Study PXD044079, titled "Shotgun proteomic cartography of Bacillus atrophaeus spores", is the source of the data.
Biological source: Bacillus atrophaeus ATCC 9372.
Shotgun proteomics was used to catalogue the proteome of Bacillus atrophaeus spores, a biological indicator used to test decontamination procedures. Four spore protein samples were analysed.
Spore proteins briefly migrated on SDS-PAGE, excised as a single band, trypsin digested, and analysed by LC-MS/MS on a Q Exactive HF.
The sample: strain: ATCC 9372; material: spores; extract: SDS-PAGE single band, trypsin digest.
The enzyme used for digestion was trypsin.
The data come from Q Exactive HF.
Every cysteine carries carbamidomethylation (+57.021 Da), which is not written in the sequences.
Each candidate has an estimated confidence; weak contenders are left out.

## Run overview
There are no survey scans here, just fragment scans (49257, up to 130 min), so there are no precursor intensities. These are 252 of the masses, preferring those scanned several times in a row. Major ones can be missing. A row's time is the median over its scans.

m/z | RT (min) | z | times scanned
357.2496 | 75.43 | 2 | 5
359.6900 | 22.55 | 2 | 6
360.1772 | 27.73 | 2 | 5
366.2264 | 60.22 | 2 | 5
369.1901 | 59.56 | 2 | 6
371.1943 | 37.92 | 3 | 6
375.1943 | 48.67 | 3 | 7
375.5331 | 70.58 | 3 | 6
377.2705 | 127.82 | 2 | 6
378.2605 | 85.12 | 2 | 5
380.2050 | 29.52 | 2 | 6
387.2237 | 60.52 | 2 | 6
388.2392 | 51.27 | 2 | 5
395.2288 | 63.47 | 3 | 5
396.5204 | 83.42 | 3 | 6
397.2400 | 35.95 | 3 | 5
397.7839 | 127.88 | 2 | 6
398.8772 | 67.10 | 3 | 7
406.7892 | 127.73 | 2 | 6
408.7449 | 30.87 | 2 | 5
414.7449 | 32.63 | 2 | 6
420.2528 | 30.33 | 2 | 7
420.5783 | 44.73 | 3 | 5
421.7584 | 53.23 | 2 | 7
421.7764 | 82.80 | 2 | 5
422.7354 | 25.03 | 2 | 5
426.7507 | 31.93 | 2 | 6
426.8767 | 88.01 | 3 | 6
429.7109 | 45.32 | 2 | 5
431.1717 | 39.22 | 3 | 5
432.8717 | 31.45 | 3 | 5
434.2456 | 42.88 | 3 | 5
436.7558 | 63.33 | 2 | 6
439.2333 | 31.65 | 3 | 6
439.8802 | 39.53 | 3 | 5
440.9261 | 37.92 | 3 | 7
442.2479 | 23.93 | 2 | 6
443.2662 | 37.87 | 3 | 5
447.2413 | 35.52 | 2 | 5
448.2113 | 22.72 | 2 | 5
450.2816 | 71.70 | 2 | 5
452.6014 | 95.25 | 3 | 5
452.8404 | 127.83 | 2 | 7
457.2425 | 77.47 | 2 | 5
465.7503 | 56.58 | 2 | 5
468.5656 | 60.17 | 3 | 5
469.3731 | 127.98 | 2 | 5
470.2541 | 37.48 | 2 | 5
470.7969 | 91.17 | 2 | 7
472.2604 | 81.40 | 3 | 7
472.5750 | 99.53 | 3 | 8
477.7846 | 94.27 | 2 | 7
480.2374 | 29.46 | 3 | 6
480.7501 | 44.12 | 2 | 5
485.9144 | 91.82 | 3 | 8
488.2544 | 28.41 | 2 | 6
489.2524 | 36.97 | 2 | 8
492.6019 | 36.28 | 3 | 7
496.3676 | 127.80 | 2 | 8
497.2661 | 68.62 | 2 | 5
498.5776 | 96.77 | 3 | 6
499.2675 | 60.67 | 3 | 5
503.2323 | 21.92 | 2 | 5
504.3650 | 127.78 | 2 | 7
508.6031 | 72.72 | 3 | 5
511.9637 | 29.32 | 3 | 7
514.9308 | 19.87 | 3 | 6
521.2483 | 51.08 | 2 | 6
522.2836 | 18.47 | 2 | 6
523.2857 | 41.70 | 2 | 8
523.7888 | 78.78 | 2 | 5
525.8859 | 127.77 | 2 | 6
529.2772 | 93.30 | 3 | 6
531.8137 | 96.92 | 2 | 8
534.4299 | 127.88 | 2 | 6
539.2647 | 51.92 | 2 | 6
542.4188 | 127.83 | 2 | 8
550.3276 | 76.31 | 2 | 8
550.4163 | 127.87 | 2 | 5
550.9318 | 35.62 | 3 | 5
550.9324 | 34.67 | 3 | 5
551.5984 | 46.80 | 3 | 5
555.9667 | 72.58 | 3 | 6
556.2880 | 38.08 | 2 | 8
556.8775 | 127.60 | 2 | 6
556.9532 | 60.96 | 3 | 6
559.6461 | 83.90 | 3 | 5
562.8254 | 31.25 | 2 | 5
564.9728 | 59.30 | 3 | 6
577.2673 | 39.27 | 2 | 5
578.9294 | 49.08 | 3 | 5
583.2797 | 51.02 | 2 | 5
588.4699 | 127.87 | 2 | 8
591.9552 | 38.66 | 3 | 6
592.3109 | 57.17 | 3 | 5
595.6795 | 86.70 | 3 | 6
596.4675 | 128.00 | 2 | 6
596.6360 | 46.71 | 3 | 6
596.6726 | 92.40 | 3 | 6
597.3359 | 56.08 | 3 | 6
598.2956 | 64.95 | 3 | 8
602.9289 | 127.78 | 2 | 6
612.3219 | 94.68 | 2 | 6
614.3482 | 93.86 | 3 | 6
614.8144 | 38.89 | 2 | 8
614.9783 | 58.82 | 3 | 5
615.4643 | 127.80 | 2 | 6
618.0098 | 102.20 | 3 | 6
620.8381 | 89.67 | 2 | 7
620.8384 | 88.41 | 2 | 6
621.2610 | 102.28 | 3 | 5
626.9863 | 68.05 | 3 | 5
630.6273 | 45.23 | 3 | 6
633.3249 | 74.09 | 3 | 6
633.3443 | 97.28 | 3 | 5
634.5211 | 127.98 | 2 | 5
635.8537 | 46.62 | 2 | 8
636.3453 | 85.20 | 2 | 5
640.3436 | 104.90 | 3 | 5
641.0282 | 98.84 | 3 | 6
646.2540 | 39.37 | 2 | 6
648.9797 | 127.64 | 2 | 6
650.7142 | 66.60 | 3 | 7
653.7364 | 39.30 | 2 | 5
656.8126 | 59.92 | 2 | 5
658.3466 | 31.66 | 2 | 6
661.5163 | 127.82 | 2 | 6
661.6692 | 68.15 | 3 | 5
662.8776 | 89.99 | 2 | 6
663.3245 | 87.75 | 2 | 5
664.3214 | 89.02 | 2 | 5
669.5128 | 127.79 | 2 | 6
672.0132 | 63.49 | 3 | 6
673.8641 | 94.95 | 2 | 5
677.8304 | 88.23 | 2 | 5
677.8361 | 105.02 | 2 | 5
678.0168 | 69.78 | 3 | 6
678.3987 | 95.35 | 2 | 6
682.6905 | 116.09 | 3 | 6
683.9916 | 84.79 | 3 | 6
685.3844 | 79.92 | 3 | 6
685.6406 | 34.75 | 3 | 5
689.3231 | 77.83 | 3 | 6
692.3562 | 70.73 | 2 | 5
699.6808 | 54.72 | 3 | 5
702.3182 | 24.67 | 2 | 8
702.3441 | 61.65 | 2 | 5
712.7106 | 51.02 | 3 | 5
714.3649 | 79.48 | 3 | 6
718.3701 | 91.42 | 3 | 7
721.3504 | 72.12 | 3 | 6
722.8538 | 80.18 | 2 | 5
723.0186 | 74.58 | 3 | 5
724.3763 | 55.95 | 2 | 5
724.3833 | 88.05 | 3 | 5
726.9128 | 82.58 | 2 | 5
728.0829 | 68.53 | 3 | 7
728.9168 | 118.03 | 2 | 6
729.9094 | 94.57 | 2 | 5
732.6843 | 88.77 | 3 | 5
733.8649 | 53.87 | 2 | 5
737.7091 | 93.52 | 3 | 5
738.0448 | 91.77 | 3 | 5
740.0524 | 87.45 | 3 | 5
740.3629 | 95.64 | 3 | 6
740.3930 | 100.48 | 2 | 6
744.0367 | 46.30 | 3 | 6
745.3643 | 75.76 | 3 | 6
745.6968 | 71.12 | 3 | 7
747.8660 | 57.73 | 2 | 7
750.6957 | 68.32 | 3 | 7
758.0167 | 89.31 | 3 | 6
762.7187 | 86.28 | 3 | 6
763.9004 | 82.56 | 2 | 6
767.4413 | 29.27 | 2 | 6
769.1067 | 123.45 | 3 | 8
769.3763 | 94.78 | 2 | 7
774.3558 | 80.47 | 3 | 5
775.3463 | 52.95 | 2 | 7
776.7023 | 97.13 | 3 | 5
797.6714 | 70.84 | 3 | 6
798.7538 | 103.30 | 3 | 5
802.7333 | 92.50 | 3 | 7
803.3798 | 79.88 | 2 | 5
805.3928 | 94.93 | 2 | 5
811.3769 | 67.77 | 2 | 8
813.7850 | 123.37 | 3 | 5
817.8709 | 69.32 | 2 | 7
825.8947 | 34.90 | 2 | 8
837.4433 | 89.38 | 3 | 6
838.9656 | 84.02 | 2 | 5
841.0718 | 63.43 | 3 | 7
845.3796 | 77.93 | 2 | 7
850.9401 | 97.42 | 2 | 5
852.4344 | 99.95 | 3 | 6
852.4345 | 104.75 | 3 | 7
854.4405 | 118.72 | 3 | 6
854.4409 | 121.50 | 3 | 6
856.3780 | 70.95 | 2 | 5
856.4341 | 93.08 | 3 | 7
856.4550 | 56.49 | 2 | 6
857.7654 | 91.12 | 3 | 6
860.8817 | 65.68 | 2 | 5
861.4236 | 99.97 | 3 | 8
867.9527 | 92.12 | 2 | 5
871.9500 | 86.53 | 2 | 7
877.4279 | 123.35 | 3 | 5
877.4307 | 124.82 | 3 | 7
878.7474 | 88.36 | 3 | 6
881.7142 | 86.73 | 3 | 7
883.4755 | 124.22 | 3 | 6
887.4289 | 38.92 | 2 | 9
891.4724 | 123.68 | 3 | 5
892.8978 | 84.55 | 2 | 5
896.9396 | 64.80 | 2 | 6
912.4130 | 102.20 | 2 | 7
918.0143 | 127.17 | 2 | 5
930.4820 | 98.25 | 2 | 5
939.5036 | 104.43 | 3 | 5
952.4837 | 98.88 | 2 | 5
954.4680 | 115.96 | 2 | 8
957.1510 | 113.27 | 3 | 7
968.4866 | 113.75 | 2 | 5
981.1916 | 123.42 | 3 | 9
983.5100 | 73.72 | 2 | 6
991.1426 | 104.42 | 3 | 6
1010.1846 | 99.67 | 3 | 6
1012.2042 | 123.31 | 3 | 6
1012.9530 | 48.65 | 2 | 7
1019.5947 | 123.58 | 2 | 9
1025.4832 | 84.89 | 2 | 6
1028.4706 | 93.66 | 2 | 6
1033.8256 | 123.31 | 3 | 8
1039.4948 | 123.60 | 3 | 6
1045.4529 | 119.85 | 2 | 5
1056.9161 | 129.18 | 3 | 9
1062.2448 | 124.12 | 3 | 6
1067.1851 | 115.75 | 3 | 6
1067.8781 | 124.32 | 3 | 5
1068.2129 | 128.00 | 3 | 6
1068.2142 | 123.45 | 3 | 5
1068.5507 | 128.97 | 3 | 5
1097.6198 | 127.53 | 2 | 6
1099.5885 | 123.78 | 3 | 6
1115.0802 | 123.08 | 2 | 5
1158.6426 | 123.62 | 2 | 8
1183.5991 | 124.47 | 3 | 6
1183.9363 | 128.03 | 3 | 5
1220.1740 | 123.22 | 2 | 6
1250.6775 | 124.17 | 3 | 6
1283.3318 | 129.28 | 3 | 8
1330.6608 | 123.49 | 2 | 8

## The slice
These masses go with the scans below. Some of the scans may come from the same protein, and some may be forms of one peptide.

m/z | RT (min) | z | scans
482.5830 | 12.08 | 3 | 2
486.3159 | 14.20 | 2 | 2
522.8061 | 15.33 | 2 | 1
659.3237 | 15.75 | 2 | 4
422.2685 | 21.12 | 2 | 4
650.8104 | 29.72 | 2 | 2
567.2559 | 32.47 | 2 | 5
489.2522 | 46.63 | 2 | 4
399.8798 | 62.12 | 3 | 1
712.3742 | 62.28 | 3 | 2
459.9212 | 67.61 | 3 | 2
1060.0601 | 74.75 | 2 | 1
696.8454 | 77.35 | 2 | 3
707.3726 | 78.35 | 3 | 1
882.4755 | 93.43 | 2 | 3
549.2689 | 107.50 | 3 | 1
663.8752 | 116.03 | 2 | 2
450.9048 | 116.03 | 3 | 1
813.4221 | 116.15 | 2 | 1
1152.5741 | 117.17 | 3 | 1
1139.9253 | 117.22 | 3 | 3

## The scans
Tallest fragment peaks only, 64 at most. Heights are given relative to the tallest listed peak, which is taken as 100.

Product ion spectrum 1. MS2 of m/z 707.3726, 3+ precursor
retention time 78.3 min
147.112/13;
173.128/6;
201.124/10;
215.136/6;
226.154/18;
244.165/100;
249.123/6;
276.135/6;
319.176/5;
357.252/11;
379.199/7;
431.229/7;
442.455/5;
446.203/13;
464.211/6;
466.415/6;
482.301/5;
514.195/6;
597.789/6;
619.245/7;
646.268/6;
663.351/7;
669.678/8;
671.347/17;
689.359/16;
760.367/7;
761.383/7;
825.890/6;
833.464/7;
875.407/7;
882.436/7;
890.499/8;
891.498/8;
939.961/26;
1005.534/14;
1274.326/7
Peptide candidates:
1. LKDIEKMQEN(+0.98)GTFEVLPK (fairly high, 95%)
Peak labels:
  147.112 y1
  226.154 y2-H2O
  244.165 y2
  249.123 TF internal
  357.252 y3
  669.678 y17³⁺
  761.383 y13²⁺
  825.890 y14²⁺
  833.464 y7
  882.436 b15²⁺
  890.499 y8
  891.498 y8 isotope
  939.961 y16²⁺
  1005.534 y9

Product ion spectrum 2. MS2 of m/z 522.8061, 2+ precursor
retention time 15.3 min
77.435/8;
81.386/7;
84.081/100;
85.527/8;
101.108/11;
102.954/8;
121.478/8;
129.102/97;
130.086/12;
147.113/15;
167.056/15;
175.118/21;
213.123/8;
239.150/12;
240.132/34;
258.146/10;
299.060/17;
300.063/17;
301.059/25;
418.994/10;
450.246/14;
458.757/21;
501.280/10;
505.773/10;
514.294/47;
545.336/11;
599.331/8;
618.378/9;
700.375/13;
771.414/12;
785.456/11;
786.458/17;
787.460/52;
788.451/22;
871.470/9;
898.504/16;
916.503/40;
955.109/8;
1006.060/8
Peptide candidates:
1. KELERLEK (fairly high, 95%)
Peak labels:
  84.081 immonium K-NH3
  101.108 a1
  129.102 y1-H2O
  130.086 y1-NH3
  147.113 y1
  240.132 b2-H2O
  258.146 b2
  450.246 y7-NH3²⁺
  458.757 y7²⁺
  514.294 precursor-NH3²⁺
  545.336 y4
  787.460 y6
  898.504 b7
  916.503 y7

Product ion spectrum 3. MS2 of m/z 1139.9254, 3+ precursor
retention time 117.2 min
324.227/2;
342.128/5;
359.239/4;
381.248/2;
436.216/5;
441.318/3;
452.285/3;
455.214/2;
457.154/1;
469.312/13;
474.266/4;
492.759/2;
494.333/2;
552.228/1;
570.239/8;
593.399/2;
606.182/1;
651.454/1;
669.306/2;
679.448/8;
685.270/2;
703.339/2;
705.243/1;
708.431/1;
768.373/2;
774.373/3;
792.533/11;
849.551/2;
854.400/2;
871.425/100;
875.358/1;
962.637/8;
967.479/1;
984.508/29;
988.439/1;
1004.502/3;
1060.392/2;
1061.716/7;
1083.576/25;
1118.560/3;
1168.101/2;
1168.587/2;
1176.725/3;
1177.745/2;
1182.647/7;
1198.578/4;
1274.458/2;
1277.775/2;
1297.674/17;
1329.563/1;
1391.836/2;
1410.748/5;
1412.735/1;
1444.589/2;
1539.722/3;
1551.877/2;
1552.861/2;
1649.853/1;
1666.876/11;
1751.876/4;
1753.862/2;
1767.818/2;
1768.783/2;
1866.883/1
Peptide candidates:
1. KLNIPIIGIVDTNCDPDEIDVVIPANDDAIR (high, 99%)
Peak labels:
  324.227 IPI internal
  342.128 PDE internal
  359.239 y3
  381.248 PIIG internal
  436.216 y8²⁺
  441.318 a4
  452.285 b4-NH3
  455.214 PDEI internal
  457.154 DPDE internal
  469.312 b4
  474.266 y4
  492.759 y9²⁺
  494.333 PIIGI internal
  570.239 PDEID internal
  593.399 PIIGIV internal
  651.454 a6
  669.306 PDEIDV internal
  679.448 b6
  703.339 y6
  774.373 y7
  792.533 b7
  849.551 b8
  854.400 y8-NH3
  871.425 y8
  962.637 b9
  967.479 y9-NH3
  984.508 y9
  1004.502 b18²⁺
  1061.716 b10
  1083.576 y10
  1118.560 b20²⁺
  1168.101 b21²⁺
  1176.725 b11
  1182.647 y11
  1277.775 b12
  1297.674 y12
  1391.836 b13
  1410.748 y13
  1649.853 b15-NH3
  1666.876 b15
  1751.876 y16
  1866.883 y17

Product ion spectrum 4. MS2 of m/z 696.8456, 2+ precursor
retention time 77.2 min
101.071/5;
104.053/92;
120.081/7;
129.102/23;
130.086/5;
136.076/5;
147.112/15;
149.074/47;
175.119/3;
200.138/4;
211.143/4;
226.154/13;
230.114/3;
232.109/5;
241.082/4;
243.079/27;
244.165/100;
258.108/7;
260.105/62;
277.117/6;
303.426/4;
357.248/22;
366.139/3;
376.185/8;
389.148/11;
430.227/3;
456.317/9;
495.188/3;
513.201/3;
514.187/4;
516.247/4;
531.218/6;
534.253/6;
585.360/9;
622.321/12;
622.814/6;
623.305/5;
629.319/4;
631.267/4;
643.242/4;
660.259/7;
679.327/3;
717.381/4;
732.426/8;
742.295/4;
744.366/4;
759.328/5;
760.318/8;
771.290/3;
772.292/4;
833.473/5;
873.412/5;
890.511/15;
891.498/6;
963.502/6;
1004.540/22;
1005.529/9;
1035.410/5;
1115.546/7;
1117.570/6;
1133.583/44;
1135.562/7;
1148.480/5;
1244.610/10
Relative to scan 1, this peptide measures about 727.42 Da lighter. Recurring here: scan 1's y1, y2, y3 and y7.
Peptide candidates:
1. MQENGTFEVLPK (high, 99%)
Peak labels:
  101.071 immonium Q
  104.053 immonium M
  120.081 immonium F
  129.102 y1-H2O
  130.086 y1-NH3
  147.112 y1
  211.143 LP internal
  226.154 y2-H2O
  230.114 QE-CO internal
  232.109 a2
  243.079 b2-NH3
  244.165 y2
  258.108 QE internal
  260.105 b2
  277.117 FE internal
  357.248 y3
  376.185 FEV internal
  389.148 b3
  456.317 y4
  585.360 y5
  622.321 y11-H2O²⁺
  622.814 y11-NH3²⁺
  643.242 b6-H2O
  732.426 y6
  833.473 y7
  1004.540 y9
  1133.583 y10
  1244.610 y11-NH3

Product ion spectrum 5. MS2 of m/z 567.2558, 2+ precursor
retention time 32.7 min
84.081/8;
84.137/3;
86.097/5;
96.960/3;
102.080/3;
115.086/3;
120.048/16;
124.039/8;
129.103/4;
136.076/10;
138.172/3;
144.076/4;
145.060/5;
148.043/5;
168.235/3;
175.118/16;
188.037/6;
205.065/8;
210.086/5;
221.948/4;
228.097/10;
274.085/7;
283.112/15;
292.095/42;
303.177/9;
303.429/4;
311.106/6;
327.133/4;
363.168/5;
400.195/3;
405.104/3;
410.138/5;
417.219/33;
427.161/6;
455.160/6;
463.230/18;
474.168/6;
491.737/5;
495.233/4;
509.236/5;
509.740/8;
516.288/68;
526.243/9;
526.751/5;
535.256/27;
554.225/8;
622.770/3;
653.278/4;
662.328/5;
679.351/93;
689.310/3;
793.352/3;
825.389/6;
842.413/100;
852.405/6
Peptide candidates:
1. SGM(+15.99)YYVNQR (high, 99%)
Peak labels:
  136.076 immonium Y
  145.060 b2
  175.118 y1
  205.065 GM(+15.99) internal
  228.097 b3-CH4SO
  274.085 b3-H2O
  283.112 M(+15.99)Y-CO internal
  292.095 b3
  303.177 y2
  311.106 M(+15.99)Y internal
  327.133 YY internal
  400.195 y3-NH3
  417.219 y3
  427.161 a4
  455.160 b4
  463.230 y7-CH4SO²⁺
  474.168 M(+15.99)YY internal
  495.233 y7²⁺
  516.288 y4
  535.256 precursor-CH4SO²⁺
  554.225 b5-CH4SO
  662.328 y5-NH3
  679.351 y5
  825.389 y6-NH3
  842.413 y6

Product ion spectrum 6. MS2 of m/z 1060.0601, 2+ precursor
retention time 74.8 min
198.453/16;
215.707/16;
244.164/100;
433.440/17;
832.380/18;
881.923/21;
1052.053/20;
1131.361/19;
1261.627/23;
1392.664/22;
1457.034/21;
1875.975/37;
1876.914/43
Peptide candidates:
1. LKDIEKMQENGTFEVLPK (low, 60%)
Peak labels:
  244.164 y2
  832.380 b14²⁺
  881.923 b15²⁺
  1261.627 y11
  1392.664 y12
  1875.975 b16

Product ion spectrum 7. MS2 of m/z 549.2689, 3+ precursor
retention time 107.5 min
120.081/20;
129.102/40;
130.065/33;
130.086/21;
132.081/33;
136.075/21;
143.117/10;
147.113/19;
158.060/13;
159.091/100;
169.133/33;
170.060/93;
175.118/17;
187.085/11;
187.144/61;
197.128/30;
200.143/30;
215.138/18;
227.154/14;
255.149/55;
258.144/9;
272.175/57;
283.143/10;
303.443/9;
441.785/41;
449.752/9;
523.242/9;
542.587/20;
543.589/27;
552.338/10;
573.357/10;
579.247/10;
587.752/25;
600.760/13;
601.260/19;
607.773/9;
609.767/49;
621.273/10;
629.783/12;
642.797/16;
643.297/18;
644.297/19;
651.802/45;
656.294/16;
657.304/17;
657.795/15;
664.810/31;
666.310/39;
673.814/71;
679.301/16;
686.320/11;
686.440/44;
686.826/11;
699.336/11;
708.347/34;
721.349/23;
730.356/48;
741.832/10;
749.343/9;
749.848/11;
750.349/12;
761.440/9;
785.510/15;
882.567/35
Peptide candidates:
1. WLGGTLTNFETIQK, carrying a calcium ion in place of two protons (+37.947 Da) at an undetermined site (low, 40%)
Peak labels:
  120.081 immonium F
  129.102 y1-H2O
  130.086 y1-NH3
  147.113 y1
  159.091 immonium W
  258.144 y2-NH3
  272.175 a2
  543.589 precursor-NH3³⁺
  656.294 y5
  664.810 y12-H2O²⁺
  673.814 y12²⁺
  721.349 y13-H2O²⁺
  730.356 y13²⁺

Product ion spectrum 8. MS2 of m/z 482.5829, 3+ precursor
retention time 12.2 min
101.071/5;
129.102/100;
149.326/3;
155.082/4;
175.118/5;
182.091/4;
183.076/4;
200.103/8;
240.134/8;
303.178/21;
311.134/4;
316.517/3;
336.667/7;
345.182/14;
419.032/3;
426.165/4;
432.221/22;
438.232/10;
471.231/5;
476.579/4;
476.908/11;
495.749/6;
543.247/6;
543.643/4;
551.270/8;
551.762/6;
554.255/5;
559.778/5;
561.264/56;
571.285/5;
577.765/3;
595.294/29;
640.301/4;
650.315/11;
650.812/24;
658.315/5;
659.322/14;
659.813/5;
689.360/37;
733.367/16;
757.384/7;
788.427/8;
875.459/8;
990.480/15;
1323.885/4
Peptide candidates:
1. KQAQDSVKEEAGR (high, 99%)
Peak labels:
  101.071 immonium Q
  175.118 y1
  200.103 QA internal
  240.134 b2-NH3
  303.178 y3
  336.667 y6-NH3²⁺
  345.182 y6²⁺
  432.221 y4
  438.232 y8²⁺
  476.579 precursor-H2O³⁺
  476.908 precursor-NH3³⁺
  495.749 y9²⁺
  543.247 y5-H2O
  551.270 y10-NH3²⁺
  554.255 b5-NH3
  559.778 y10²⁺
  561.264 y5
  571.285 b5
  595.294 y11²⁺
  640.301 b6-H2O
  650.315 y12-H2O²⁺
  650.812 y12-NH3²⁺
  658.315 b6
  659.322 y12²⁺
  689.360 y6
  757.384 b7
  788.427 y7
  875.459 y8
  990.480 y9

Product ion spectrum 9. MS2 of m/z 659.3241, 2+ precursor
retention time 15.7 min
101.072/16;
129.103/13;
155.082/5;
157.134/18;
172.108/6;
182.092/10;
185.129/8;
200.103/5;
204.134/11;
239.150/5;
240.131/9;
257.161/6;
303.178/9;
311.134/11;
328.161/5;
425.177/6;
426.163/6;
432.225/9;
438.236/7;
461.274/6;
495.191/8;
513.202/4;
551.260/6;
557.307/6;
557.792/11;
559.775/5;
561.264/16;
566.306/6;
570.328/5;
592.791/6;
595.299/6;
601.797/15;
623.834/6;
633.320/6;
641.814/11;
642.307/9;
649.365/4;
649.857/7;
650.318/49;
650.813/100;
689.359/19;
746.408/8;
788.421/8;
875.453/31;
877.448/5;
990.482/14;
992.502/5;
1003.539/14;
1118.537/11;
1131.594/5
Compared with scan 8, this peptide measures about 128.09 Da lighter. Recurring here: that scan's y5, y6, y7, y8, y8²⁺, y9, y10²⁺ and y11²⁺.
Peptide candidates:
1. QAQDSVKEEAGR (high, 99%)
Peak labels:
  101.072 a1
  172.108 a2
  182.092 b2-H2O
  200.103 b2
  303.178 y3
  311.134 b3-NH3
  328.161 b3
  425.177 b4-H2O
  426.163 b4-NH3
  432.225 y4
  438.236 y8²⁺
  513.202 b5-NH3
  551.260 y10-NH3²⁺
  559.775 y10²⁺
  561.264 y5
  595.299 y11²⁺
  650.318 precursor-H2O²⁺
  650.813 precursor-NH3²⁺
  689.359 y6
  788.421 y7
  875.453 y8
  990.482 y9
  1118.537 y10
Probable co-eluting peptide: AIQKELGDKEGK (2+), giving b2 185.129, y2 204.134, y4 461.274, b5 570.328, y6 633.320, y7 746.408, y9 1003.539, y10 1131.594

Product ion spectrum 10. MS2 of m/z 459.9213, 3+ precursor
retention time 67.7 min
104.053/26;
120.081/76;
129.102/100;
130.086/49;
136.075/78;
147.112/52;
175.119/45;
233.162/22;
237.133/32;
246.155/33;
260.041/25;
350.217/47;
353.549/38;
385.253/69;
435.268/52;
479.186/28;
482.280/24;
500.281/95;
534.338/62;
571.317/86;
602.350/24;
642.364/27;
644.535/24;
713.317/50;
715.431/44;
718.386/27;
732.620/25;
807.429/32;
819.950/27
Peptide candidates:
1. VHLIADSAADLPR (high, 99%)
Peak labels:
  175.119 y1
  237.133 b2
  350.217 b3
  385.253 y3
  435.268 HLIA internal
  500.281 y4
  534.338 b5
  571.317 y5
  718.386 b7-H2O
  807.429 b8

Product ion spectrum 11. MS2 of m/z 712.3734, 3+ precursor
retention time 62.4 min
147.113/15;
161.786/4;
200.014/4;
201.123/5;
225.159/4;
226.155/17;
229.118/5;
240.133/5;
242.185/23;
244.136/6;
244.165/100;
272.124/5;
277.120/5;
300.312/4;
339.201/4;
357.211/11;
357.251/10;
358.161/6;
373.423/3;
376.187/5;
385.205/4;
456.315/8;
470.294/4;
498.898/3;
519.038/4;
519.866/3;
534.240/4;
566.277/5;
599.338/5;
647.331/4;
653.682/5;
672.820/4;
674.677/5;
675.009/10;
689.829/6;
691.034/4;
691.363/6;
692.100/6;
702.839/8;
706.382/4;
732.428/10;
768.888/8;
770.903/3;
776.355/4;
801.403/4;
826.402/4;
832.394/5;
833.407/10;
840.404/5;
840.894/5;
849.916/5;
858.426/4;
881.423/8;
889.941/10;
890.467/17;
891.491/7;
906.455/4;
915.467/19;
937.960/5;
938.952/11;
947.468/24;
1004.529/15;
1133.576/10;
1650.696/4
Against scan 1, the neutral mass is about 15.00 Da heavier. Shared peaks include that scan's y1, y2 and y3. Shifted by that mass, divided by the ion's charge: scan 1's b15²⁺ to 889.941, y13²⁺ to 768.888, y14²⁺ to 833.407, y16²⁺ to 947.468, y17³⁺ to 674.677.
Peptide candidates:
1. LKDIEKM(+15.99)QENGTFEVLPK (high, 99%)
Peak labels:
  147.113 y1
  201.123 DI-CO internal
  225.159 b2-NH3
  226.155 y2-H2O
  229.118 DI internal
  242.185 b2
  244.165 y2
  339.201 b3-H2O
  357.211 b3
  357.251 y3
  358.161 DIE internal
  376.187 FEV internal
  456.315 y4
  470.294 b4
  599.338 b5
  674.677 y17³⁺
  675.009 y17³⁺ isotope
  691.034 precursor-CH4SO³⁺
  691.363 precursor-CH4SO³⁺ isotope
  706.382 precursor-H2O³⁺
  732.428 y6
  768.888 y13²⁺
  833.407 y14²⁺
  840.404 b14²⁺
  881.423 b15-NH3²⁺
  889.941 b15²⁺
  915.467 y16-CH4SO²⁺
  937.960 b16-NH3²⁺
  938.952 y16-NH3²⁺
  947.468 y16²⁺
  1004.529 y9
  1133.576 y10

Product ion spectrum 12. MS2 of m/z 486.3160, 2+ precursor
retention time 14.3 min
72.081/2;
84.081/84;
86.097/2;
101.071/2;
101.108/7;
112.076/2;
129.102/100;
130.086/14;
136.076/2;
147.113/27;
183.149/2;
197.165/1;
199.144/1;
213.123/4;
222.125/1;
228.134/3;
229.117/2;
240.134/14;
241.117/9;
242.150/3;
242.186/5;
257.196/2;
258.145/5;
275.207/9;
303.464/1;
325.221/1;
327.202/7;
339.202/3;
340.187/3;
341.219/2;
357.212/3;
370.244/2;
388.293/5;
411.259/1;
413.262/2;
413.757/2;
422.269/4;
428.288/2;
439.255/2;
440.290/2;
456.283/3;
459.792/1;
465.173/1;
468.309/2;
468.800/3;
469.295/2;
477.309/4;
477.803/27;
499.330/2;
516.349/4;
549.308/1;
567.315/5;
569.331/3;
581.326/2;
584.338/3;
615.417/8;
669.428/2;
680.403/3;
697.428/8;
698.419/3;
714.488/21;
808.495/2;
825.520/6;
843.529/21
Peptide candidates:
1. KEVVQLKK (high, 99%)
Peak labels:
  72.081 immonium V
  84.081 immonium K-NH3
  86.097 immonium L/I
  101.071 immonium Q
  101.108 a1
  129.102 y1-H2O
  130.086 y1-NH3
  147.113 y1
  199.144 VV internal
  228.134 VQ internal
  229.117 EV internal
  240.134 b2-H2O
  241.117 b2-NH3
  242.150 QL internal
  242.186 LK internal
  257.196 y2-H2O
  258.145 b2
  275.207 y2
  327.202 VVQ internal
  339.202 b3-H2O
  340.187 b3-NH3
  341.219 VQL internal
  357.212 b3
  370.244 QLK internal
  388.293 y3
  413.262 b7²⁺
  413.757 y7-NH3²⁺
  422.269 y7²⁺
  428.288 a4
  439.255 b4-NH3
  440.290 VVQL internal
  456.283 b4
  477.309 precursor-H2O²⁺
  477.803 precursor-NH3²⁺
  499.330 y4-NH3
  516.349 y4
  567.315 b5-NH3
  584.338 b5
  615.417 y5
  669.428 a6
  680.403 b6-NH3
  697.428 b6
  714.488 y6
  808.495 b7-NH3
  825.520 b7
  843.529 y7

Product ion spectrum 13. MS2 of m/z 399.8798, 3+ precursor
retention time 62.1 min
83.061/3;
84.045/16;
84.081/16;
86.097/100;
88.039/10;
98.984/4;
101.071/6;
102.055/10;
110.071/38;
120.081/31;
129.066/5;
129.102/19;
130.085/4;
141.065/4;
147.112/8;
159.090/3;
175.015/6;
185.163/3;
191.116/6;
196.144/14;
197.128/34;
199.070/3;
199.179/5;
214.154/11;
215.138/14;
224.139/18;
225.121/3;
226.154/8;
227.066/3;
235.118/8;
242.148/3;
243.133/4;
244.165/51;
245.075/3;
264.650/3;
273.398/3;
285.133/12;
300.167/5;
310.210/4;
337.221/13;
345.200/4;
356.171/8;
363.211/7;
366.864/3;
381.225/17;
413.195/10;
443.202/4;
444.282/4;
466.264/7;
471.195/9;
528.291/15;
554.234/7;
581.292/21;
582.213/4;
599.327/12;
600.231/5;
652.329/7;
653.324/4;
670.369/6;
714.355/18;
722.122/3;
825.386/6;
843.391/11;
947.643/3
Peptide candidates:
1. QLIEDAFHPK (high, 99%)
Peak labels:
  84.045 immonium E-H2O
  84.081 immonium K-NH3
  86.097 immonium L/I
  88.039 immonium D
  101.071 a1
  102.055 immonium E
  110.071 immonium H
  120.081 immonium F
  129.102 y1-H2O
  130.085 y1-NH3
  147.112 y1
  191.116 y3²⁺
  214.154 a2
  215.138 IE-CO internal
  224.139 b2-H2O
  225.121 b2-NH3
  226.154 y2-H2O
  227.066 ED-H2O internal
  235.118 HP internal
  242.148 b2
  243.133 IE internal
  244.165 y2
  245.075 ED internal
  264.650 y4²⁺
  285.133 FH internal
  300.167 y5²⁺
  337.221 b3-H2O
  356.171 AFH internal
  363.211 y3-H2O
  381.225 y3
  413.195 y7-H2O²⁺
  466.264 b4-H2O
  471.195 DAFH internal
  528.291 y4
  581.292 b5-H2O
  599.327 y5
  652.329 b6-H2O
  714.355 y6
  825.386 y7-H2O
  843.391 y7

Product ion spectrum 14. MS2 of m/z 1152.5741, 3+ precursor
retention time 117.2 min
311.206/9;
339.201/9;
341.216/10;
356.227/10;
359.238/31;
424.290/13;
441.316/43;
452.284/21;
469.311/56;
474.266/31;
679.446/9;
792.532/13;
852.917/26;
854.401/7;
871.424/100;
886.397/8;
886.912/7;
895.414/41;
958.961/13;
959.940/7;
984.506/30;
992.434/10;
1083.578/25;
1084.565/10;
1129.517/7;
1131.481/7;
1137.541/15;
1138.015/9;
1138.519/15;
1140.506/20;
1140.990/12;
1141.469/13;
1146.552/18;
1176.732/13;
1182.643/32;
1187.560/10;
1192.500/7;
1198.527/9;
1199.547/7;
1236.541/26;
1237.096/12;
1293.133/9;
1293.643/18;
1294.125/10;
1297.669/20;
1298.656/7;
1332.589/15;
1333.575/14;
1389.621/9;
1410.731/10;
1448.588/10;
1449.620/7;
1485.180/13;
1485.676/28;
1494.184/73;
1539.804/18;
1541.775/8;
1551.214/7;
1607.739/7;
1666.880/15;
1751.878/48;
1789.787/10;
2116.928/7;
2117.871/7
Relative to scan 3, the neutral mass is about 37.95 Da heavier. Shared peaks include that scan's y3, y4, y8, y9, y10, y11, y12 and y16. Shifted by that mass, divided by the ion's charge: that scan's b20²⁺ to 1137.541.
Peptide candidates:
1. KLNIPIIGIVDTNCDPDEIDVVIPANDDAIR, carrying a calcium ion in place of two protons (+37.947 Da) at an undetermined site (fairly high, 90%)
Peak labels:
  339.201 b3-NH3
  341.216 LNI internal
  356.227 b3
  359.238 y3
  441.316 a4
  452.284 b4-NH3
  469.311 b4
  474.266 y4
  679.446 b6
  792.532 b7
  852.917 b15²⁺
  854.401 y8-NH3
  871.424 y8
  958.961 b17²⁺
  984.506 y9
  1083.578 y10
  1131.481 y20-H2O²⁺
  1137.541 b20²⁺
  1146.552 precursor-H2O³⁺
  1176.732 b11
  1182.643 y11
  1293.133 b23²⁺
  1293.643 b23²⁺ isotope
  1297.669 y12
  1332.589 y24²⁺
  1485.180 y27-H2O²⁺
  1485.676 y27-NH3²⁺
  1494.184 y27²⁺
  1539.804 y14
  1607.739 y29²⁺
  1751.878 y16

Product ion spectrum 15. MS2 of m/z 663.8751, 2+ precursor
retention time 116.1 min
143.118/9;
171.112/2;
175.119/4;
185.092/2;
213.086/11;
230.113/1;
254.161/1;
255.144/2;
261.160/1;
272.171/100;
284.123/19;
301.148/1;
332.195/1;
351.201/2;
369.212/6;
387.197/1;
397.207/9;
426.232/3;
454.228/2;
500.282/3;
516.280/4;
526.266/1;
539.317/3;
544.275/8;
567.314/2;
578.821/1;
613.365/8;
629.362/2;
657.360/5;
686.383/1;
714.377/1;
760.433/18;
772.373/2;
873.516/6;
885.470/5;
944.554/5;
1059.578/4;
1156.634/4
Peptide candidates:
1. GLPDALFIIDPR (high, 99%)
Peak labels:
  143.118 a2
  171.112 b2
  175.119 y1
  185.092 PD-CO internal
  213.086 PD internal
  254.161 y2-H2O
  255.144 y2-NH3
  261.160 LF internal
  272.171 y2
  284.123 PDA internal
  332.195 ALF internal
  387.197 y3
  397.207 LPDA internal
  426.232 a5
  454.228 b5
  500.282 y4
  539.317 a6
  544.275 PDALF internal
  567.314 b6
  578.821 y10²⁺
  613.365 y5
  657.360 PDALFI internal
  686.383 a7
  714.377 b7
  760.433 y6
  873.516 y7
  944.554 y8
  1059.578 y9
  1156.634 y10

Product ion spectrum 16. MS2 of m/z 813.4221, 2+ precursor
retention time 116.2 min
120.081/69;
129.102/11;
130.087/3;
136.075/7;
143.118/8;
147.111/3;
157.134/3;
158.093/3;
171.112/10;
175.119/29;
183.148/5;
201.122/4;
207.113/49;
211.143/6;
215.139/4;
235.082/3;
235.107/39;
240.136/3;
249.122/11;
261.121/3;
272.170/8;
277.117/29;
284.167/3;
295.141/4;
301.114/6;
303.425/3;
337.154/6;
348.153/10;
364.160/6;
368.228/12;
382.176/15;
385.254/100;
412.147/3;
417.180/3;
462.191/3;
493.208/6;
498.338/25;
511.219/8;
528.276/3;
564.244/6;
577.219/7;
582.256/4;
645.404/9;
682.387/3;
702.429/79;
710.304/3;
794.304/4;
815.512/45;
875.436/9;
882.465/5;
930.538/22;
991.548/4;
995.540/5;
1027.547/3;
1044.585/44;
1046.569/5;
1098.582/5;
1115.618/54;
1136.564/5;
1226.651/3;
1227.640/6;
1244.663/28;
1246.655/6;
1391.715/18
Peptide candidates:
1. SFFEANDIGFIPLR (high, 99%)
Peak labels:
  120.081 immonium F
  143.118 IG-CO internal
  158.093 y1-NH3
  171.112 IG internal
  175.119 y1
  183.148 IP-CO internal
  207.113 a2
  211.143 IP internal
  235.107 b2
  249.122 FE-CO internal
  277.117 FE internal
  295.141 FF internal
  301.114 AND internal
  348.153 FEA internal
  364.160 b3-H2O
  368.228 y3-NH3
  382.176 b3
  385.254 y3
  493.208 b4-H2O
  498.338 y4
  511.219 b4
  564.244 b5-H2O
  582.256 b5
  645.404 y5
  702.429 y6
  794.304 b7-NH3
  815.512 y7
  930.538 y8
  1027.547 y9-NH3
  1044.585 y9
  1098.582 y10-NH3
  1115.618 y10
  1226.651 y11-H2O
  1227.640 y11-NH3
  1244.663 y11
  1391.715 y12

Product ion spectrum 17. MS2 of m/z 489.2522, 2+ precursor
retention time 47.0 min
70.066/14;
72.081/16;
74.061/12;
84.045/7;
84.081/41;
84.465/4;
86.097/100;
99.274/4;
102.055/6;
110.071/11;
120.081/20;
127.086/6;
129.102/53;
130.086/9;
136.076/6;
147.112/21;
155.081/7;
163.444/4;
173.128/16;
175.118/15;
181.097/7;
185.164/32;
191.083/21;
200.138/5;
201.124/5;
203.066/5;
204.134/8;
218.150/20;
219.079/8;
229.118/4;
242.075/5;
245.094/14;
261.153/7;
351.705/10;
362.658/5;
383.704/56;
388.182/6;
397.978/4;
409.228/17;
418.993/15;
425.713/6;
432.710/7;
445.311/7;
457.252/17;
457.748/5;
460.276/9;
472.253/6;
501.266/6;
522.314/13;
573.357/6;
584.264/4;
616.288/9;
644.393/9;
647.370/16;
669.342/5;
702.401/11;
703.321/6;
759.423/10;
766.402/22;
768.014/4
Peptide candidates:
1. M(+15.99)ADAILEAK (high, 99%)
Peak labels:
  84.045 immonium E-H2O
  84.081 immonium K-NH3
  86.097 immonium L/I
  102.055 immonium E
  129.102 y1-H2O
  130.086 y1-NH3
  147.112 y1
  155.081 b2-CH4SO
  191.083 a2
  200.138 y2-H2O
  201.124 y2-NH3
  218.150 y2
  219.079 b2
  457.252 precursor-CH4SO²⁺
  460.276 y4
  573.357 y5
  644.393 y6
  759.423 y7

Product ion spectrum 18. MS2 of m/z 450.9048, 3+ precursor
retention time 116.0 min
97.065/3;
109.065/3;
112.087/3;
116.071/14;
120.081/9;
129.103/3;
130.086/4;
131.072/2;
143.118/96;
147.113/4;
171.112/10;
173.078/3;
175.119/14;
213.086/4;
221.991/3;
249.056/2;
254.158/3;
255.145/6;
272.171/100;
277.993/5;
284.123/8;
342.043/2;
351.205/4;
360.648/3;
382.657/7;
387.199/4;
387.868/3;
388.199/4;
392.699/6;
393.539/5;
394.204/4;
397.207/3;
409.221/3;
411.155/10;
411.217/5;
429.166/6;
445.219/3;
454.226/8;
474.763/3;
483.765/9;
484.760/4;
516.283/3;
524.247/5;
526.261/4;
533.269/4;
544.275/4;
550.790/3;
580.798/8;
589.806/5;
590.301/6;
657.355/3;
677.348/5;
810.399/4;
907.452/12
Against scan 15, the neutral mass is about 23.96 Da heavier. Shared peaks include that scan's b2, b5, y1 and y2. Moved by the same mass: that scan's y3 to 411.155.
Peptide candidates:
1. GLPDALFIIDPR + an aluminium ion in place of three protons (+23.958 Da) (site open) (fairly high, 90%)
Peak labels:
  112.087 immonium R-NH3
  120.081 immonium F
  143.118 a2
  171.112 b2
  175.119 y1
  213.086 PD internal
  254.158 y2-H2O
  255.145 y2-NH3
  272.171 y2
  284.123 PDA internal
  392.699 y6²⁺
  394.204 y10³⁺
  397.207 LPDA internal
  411.155 y3
  454.226 b5
  484.760 y8²⁺
  533.269 y9-H2O²⁺
  544.275 PDALF internal
  657.355 PDALFI internal

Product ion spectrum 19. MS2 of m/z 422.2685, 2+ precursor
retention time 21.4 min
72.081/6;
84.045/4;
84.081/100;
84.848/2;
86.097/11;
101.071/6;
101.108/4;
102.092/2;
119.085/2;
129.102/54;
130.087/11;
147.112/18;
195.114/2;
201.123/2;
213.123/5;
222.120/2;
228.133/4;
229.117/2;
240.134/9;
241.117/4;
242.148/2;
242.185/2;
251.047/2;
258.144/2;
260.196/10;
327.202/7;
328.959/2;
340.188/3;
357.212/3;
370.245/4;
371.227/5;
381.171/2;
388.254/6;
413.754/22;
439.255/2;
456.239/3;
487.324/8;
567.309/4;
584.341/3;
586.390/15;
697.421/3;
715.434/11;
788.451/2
Against scan 12, this peptide measures about 128.09 Da lighter. The peaks in common include scan 12's b2, b3, b5, b6 and y1. Shifted by that mass: that scan's y3 to 260.196 (y2 here), y4 to 388.254 (y3 here), y5 to 487.324 (y4 here), y6 to 586.390 (y5 here), y7 to 715.434 (y6 here).
Peptide candidates:
1. KEVVQLK (high, 99%)
Peak labels:
  72.081 immonium V
  84.045 immonium E-H2O
  84.081 immonium K-NH3
  86.097 immonium L/I
  101.071 immonium Q
  101.108 a1
  129.102 y1-H2O
  130.087 y1-NH3
  147.112 y1
  201.123 EV-CO internal
  228.133 VQ internal
  229.117 EV internal
  240.134 b2-H2O
  241.117 b2-NH3
  242.148 QL internal
  242.185 y2-H2O
  258.144 b2
  260.196 y2
  327.202 VVQ internal
  340.188 b3-NH3
  357.212 b3
  370.245 y3-H2O
  371.227 y3-NH3
  388.254 y3
  413.754 precursor-NH3²⁺
  439.255 b4-NH3
  487.324 y4
  567.309 b5-NH3
  584.341 b5
  586.390 y5
  697.421 b6
  715.434 y6

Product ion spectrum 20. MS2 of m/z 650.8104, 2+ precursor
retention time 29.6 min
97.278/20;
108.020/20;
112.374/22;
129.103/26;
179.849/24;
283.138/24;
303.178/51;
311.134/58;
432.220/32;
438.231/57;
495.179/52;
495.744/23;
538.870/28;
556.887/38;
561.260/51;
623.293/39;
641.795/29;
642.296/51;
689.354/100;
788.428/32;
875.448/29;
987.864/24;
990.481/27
Relative to scan 9, this peptide measures about 17.03 Da lighter. The peaks in common include that scan's y3, y4, y5, y6, y7, y8, y8²⁺ and y9. Shifted by that mass: scan 9's b3 to 311.134.
Peptide candidates:
1. (-17.03)-QAQDSVKEEAGR (high, 99%)
Peak labels:
  283.138 a3
  303.178 y3
  311.134 b3
  432.220 y4
  438.231 y8²⁺
  495.179 b5-H2O
  495.744 y9²⁺
  561.260 y5
  641.795 precursor-H2O²⁺
  642.296 precursor-NH3²⁺
  689.354 y6
  788.428 y7
  875.448 y8
  990.481 y9

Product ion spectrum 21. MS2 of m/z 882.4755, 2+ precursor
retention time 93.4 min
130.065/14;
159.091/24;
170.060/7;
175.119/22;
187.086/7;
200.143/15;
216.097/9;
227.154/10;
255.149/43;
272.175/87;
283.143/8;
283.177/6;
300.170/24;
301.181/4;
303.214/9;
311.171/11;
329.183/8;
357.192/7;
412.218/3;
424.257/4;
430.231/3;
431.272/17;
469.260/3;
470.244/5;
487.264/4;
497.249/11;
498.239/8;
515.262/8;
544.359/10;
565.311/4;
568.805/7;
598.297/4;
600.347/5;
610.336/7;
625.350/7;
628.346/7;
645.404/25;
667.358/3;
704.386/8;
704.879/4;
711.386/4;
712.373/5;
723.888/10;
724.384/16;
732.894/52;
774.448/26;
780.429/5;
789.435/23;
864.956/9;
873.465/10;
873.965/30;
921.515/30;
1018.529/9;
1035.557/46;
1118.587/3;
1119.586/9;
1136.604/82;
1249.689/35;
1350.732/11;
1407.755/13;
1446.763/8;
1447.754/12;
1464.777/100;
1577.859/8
Peptide candidates:
1. WLGGTLTNFETIQKR (high, 99%)
Peak labels:
  159.091 immonium W
  175.119 y1
  216.097 TN internal
  272.175 a2
  300.170 b2
  303.214 y2
  311.171 LTN-H2O internal
  329.183 LTN internal
  357.192 b3
  430.231 TLTN internal
  431.272 y3
  487.264 a5
  497.249 b5-H2O
  515.262 b5
  544.359 y4
  568.805 y9²⁺
  600.347 a6
  610.336 b6-H2O
  625.350 y10²⁺
  628.346 b6
  645.404 y5
  667.358 y11-NH3²⁺
  704.386 y12²⁺
  711.386 b7-H2O
  723.888 y13-H2O²⁺
  724.384 y13-NH3²⁺
  732.894 y13²⁺
  774.448 y6
  780.429 y14-H2O²⁺
  789.435 y14²⁺
  873.465 precursor-H2O²⁺
  873.965 precursor-NH3²⁺
  921.515 y7
  1018.529 y8-NH3
  1035.557 y8
  1118.587 y9-H2O
  1119.586 y9-NH3
  1136.604 y9
  1249.689 y10
  1350.732 y11
  1407.755 y12
  1446.763 y13-H2O
  1447.754 y13-NH3
  1464.777 y13
  1577.859 y14

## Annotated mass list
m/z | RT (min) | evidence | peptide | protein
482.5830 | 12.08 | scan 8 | KQAQDSVKEEAGR | rpsB
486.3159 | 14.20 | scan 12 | KEVVQLKK | rpsB
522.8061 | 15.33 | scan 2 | KELERLEK | rpsB
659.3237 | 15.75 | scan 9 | QAQDSVKEEAGR | rpsB
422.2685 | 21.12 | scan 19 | KEVVQLK | rpsB
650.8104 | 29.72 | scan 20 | (-17.03)-QAQDSVKEEAGR | rpsB
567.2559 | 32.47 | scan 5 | SGM(+15.99)YYVNQR | rpsB
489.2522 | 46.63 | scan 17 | M(+15.99)ADAILEAK | rpsB
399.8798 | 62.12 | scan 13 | QLIEDAFHPK | DegV family protein (A0ABM5LUK0)
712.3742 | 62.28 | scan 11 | LKDIEKM(+15.99)QENGTFEVLPK | rpsB
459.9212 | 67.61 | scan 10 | VHLIADSAADLPR | DegV family protein (A0ABM5LUK0)
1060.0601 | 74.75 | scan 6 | LKDIEKMQENGTFEVLPK (uncertain) | rpsB, if the peptide is right
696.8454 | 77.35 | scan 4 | MQENGTFEVLPK | rpsB
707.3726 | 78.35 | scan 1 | LKDIEKMQEN(+0.98)GTFEVLPK | rpsB
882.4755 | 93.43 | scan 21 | WLGGTLTNFETIQKR | rpsB
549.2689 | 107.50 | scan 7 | WLGGTLTNFETIQK plus a calcium ion in place of two protons (+37.947 Da), site not determined (only a guess) | rpsB, if the peptide is right
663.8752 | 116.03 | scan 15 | GLPDALFIIDPR | rpsB
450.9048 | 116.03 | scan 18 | GLPDALFIIDPR, carrying an aluminium ion in place of three protons (+23.958 Da) at an undetermined site | rpsB
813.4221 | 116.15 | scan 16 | SFFEANDIGFIPLR | DegV family protein (A0ABM5LUK0)
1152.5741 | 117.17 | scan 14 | KLNIPIIGIVDTNCDPDEIDVVIPANDDAIR plus a calcium ion in place of two protons (+37.947 Da), site not determined | rpsB
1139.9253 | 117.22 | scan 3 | KLNIPIIGIVDTNCDPDEIDVVIPANDDAIR | rpsB

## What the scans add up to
- Scans 1, 2, 3, 4, 5, 8, 9, 11, 12, 14, 15, 17, 18, 19, 20 and 21: 12 peptides of Small ribosomal subunit protein uS2 (rpsB, A0ABM5LWD6). These scans cover residues 74-110, 114-146, 156-167, 178-208 and 217-225 of its 243 residues. Scans 6 and 7 may belong here too.
- Scans 10, 13 and 16: 3 peptides of DegV family protein (BATR1942_03170, A0ABM5LUK0). These scans cover residues 3-29 and 247-256 of its 284 residues.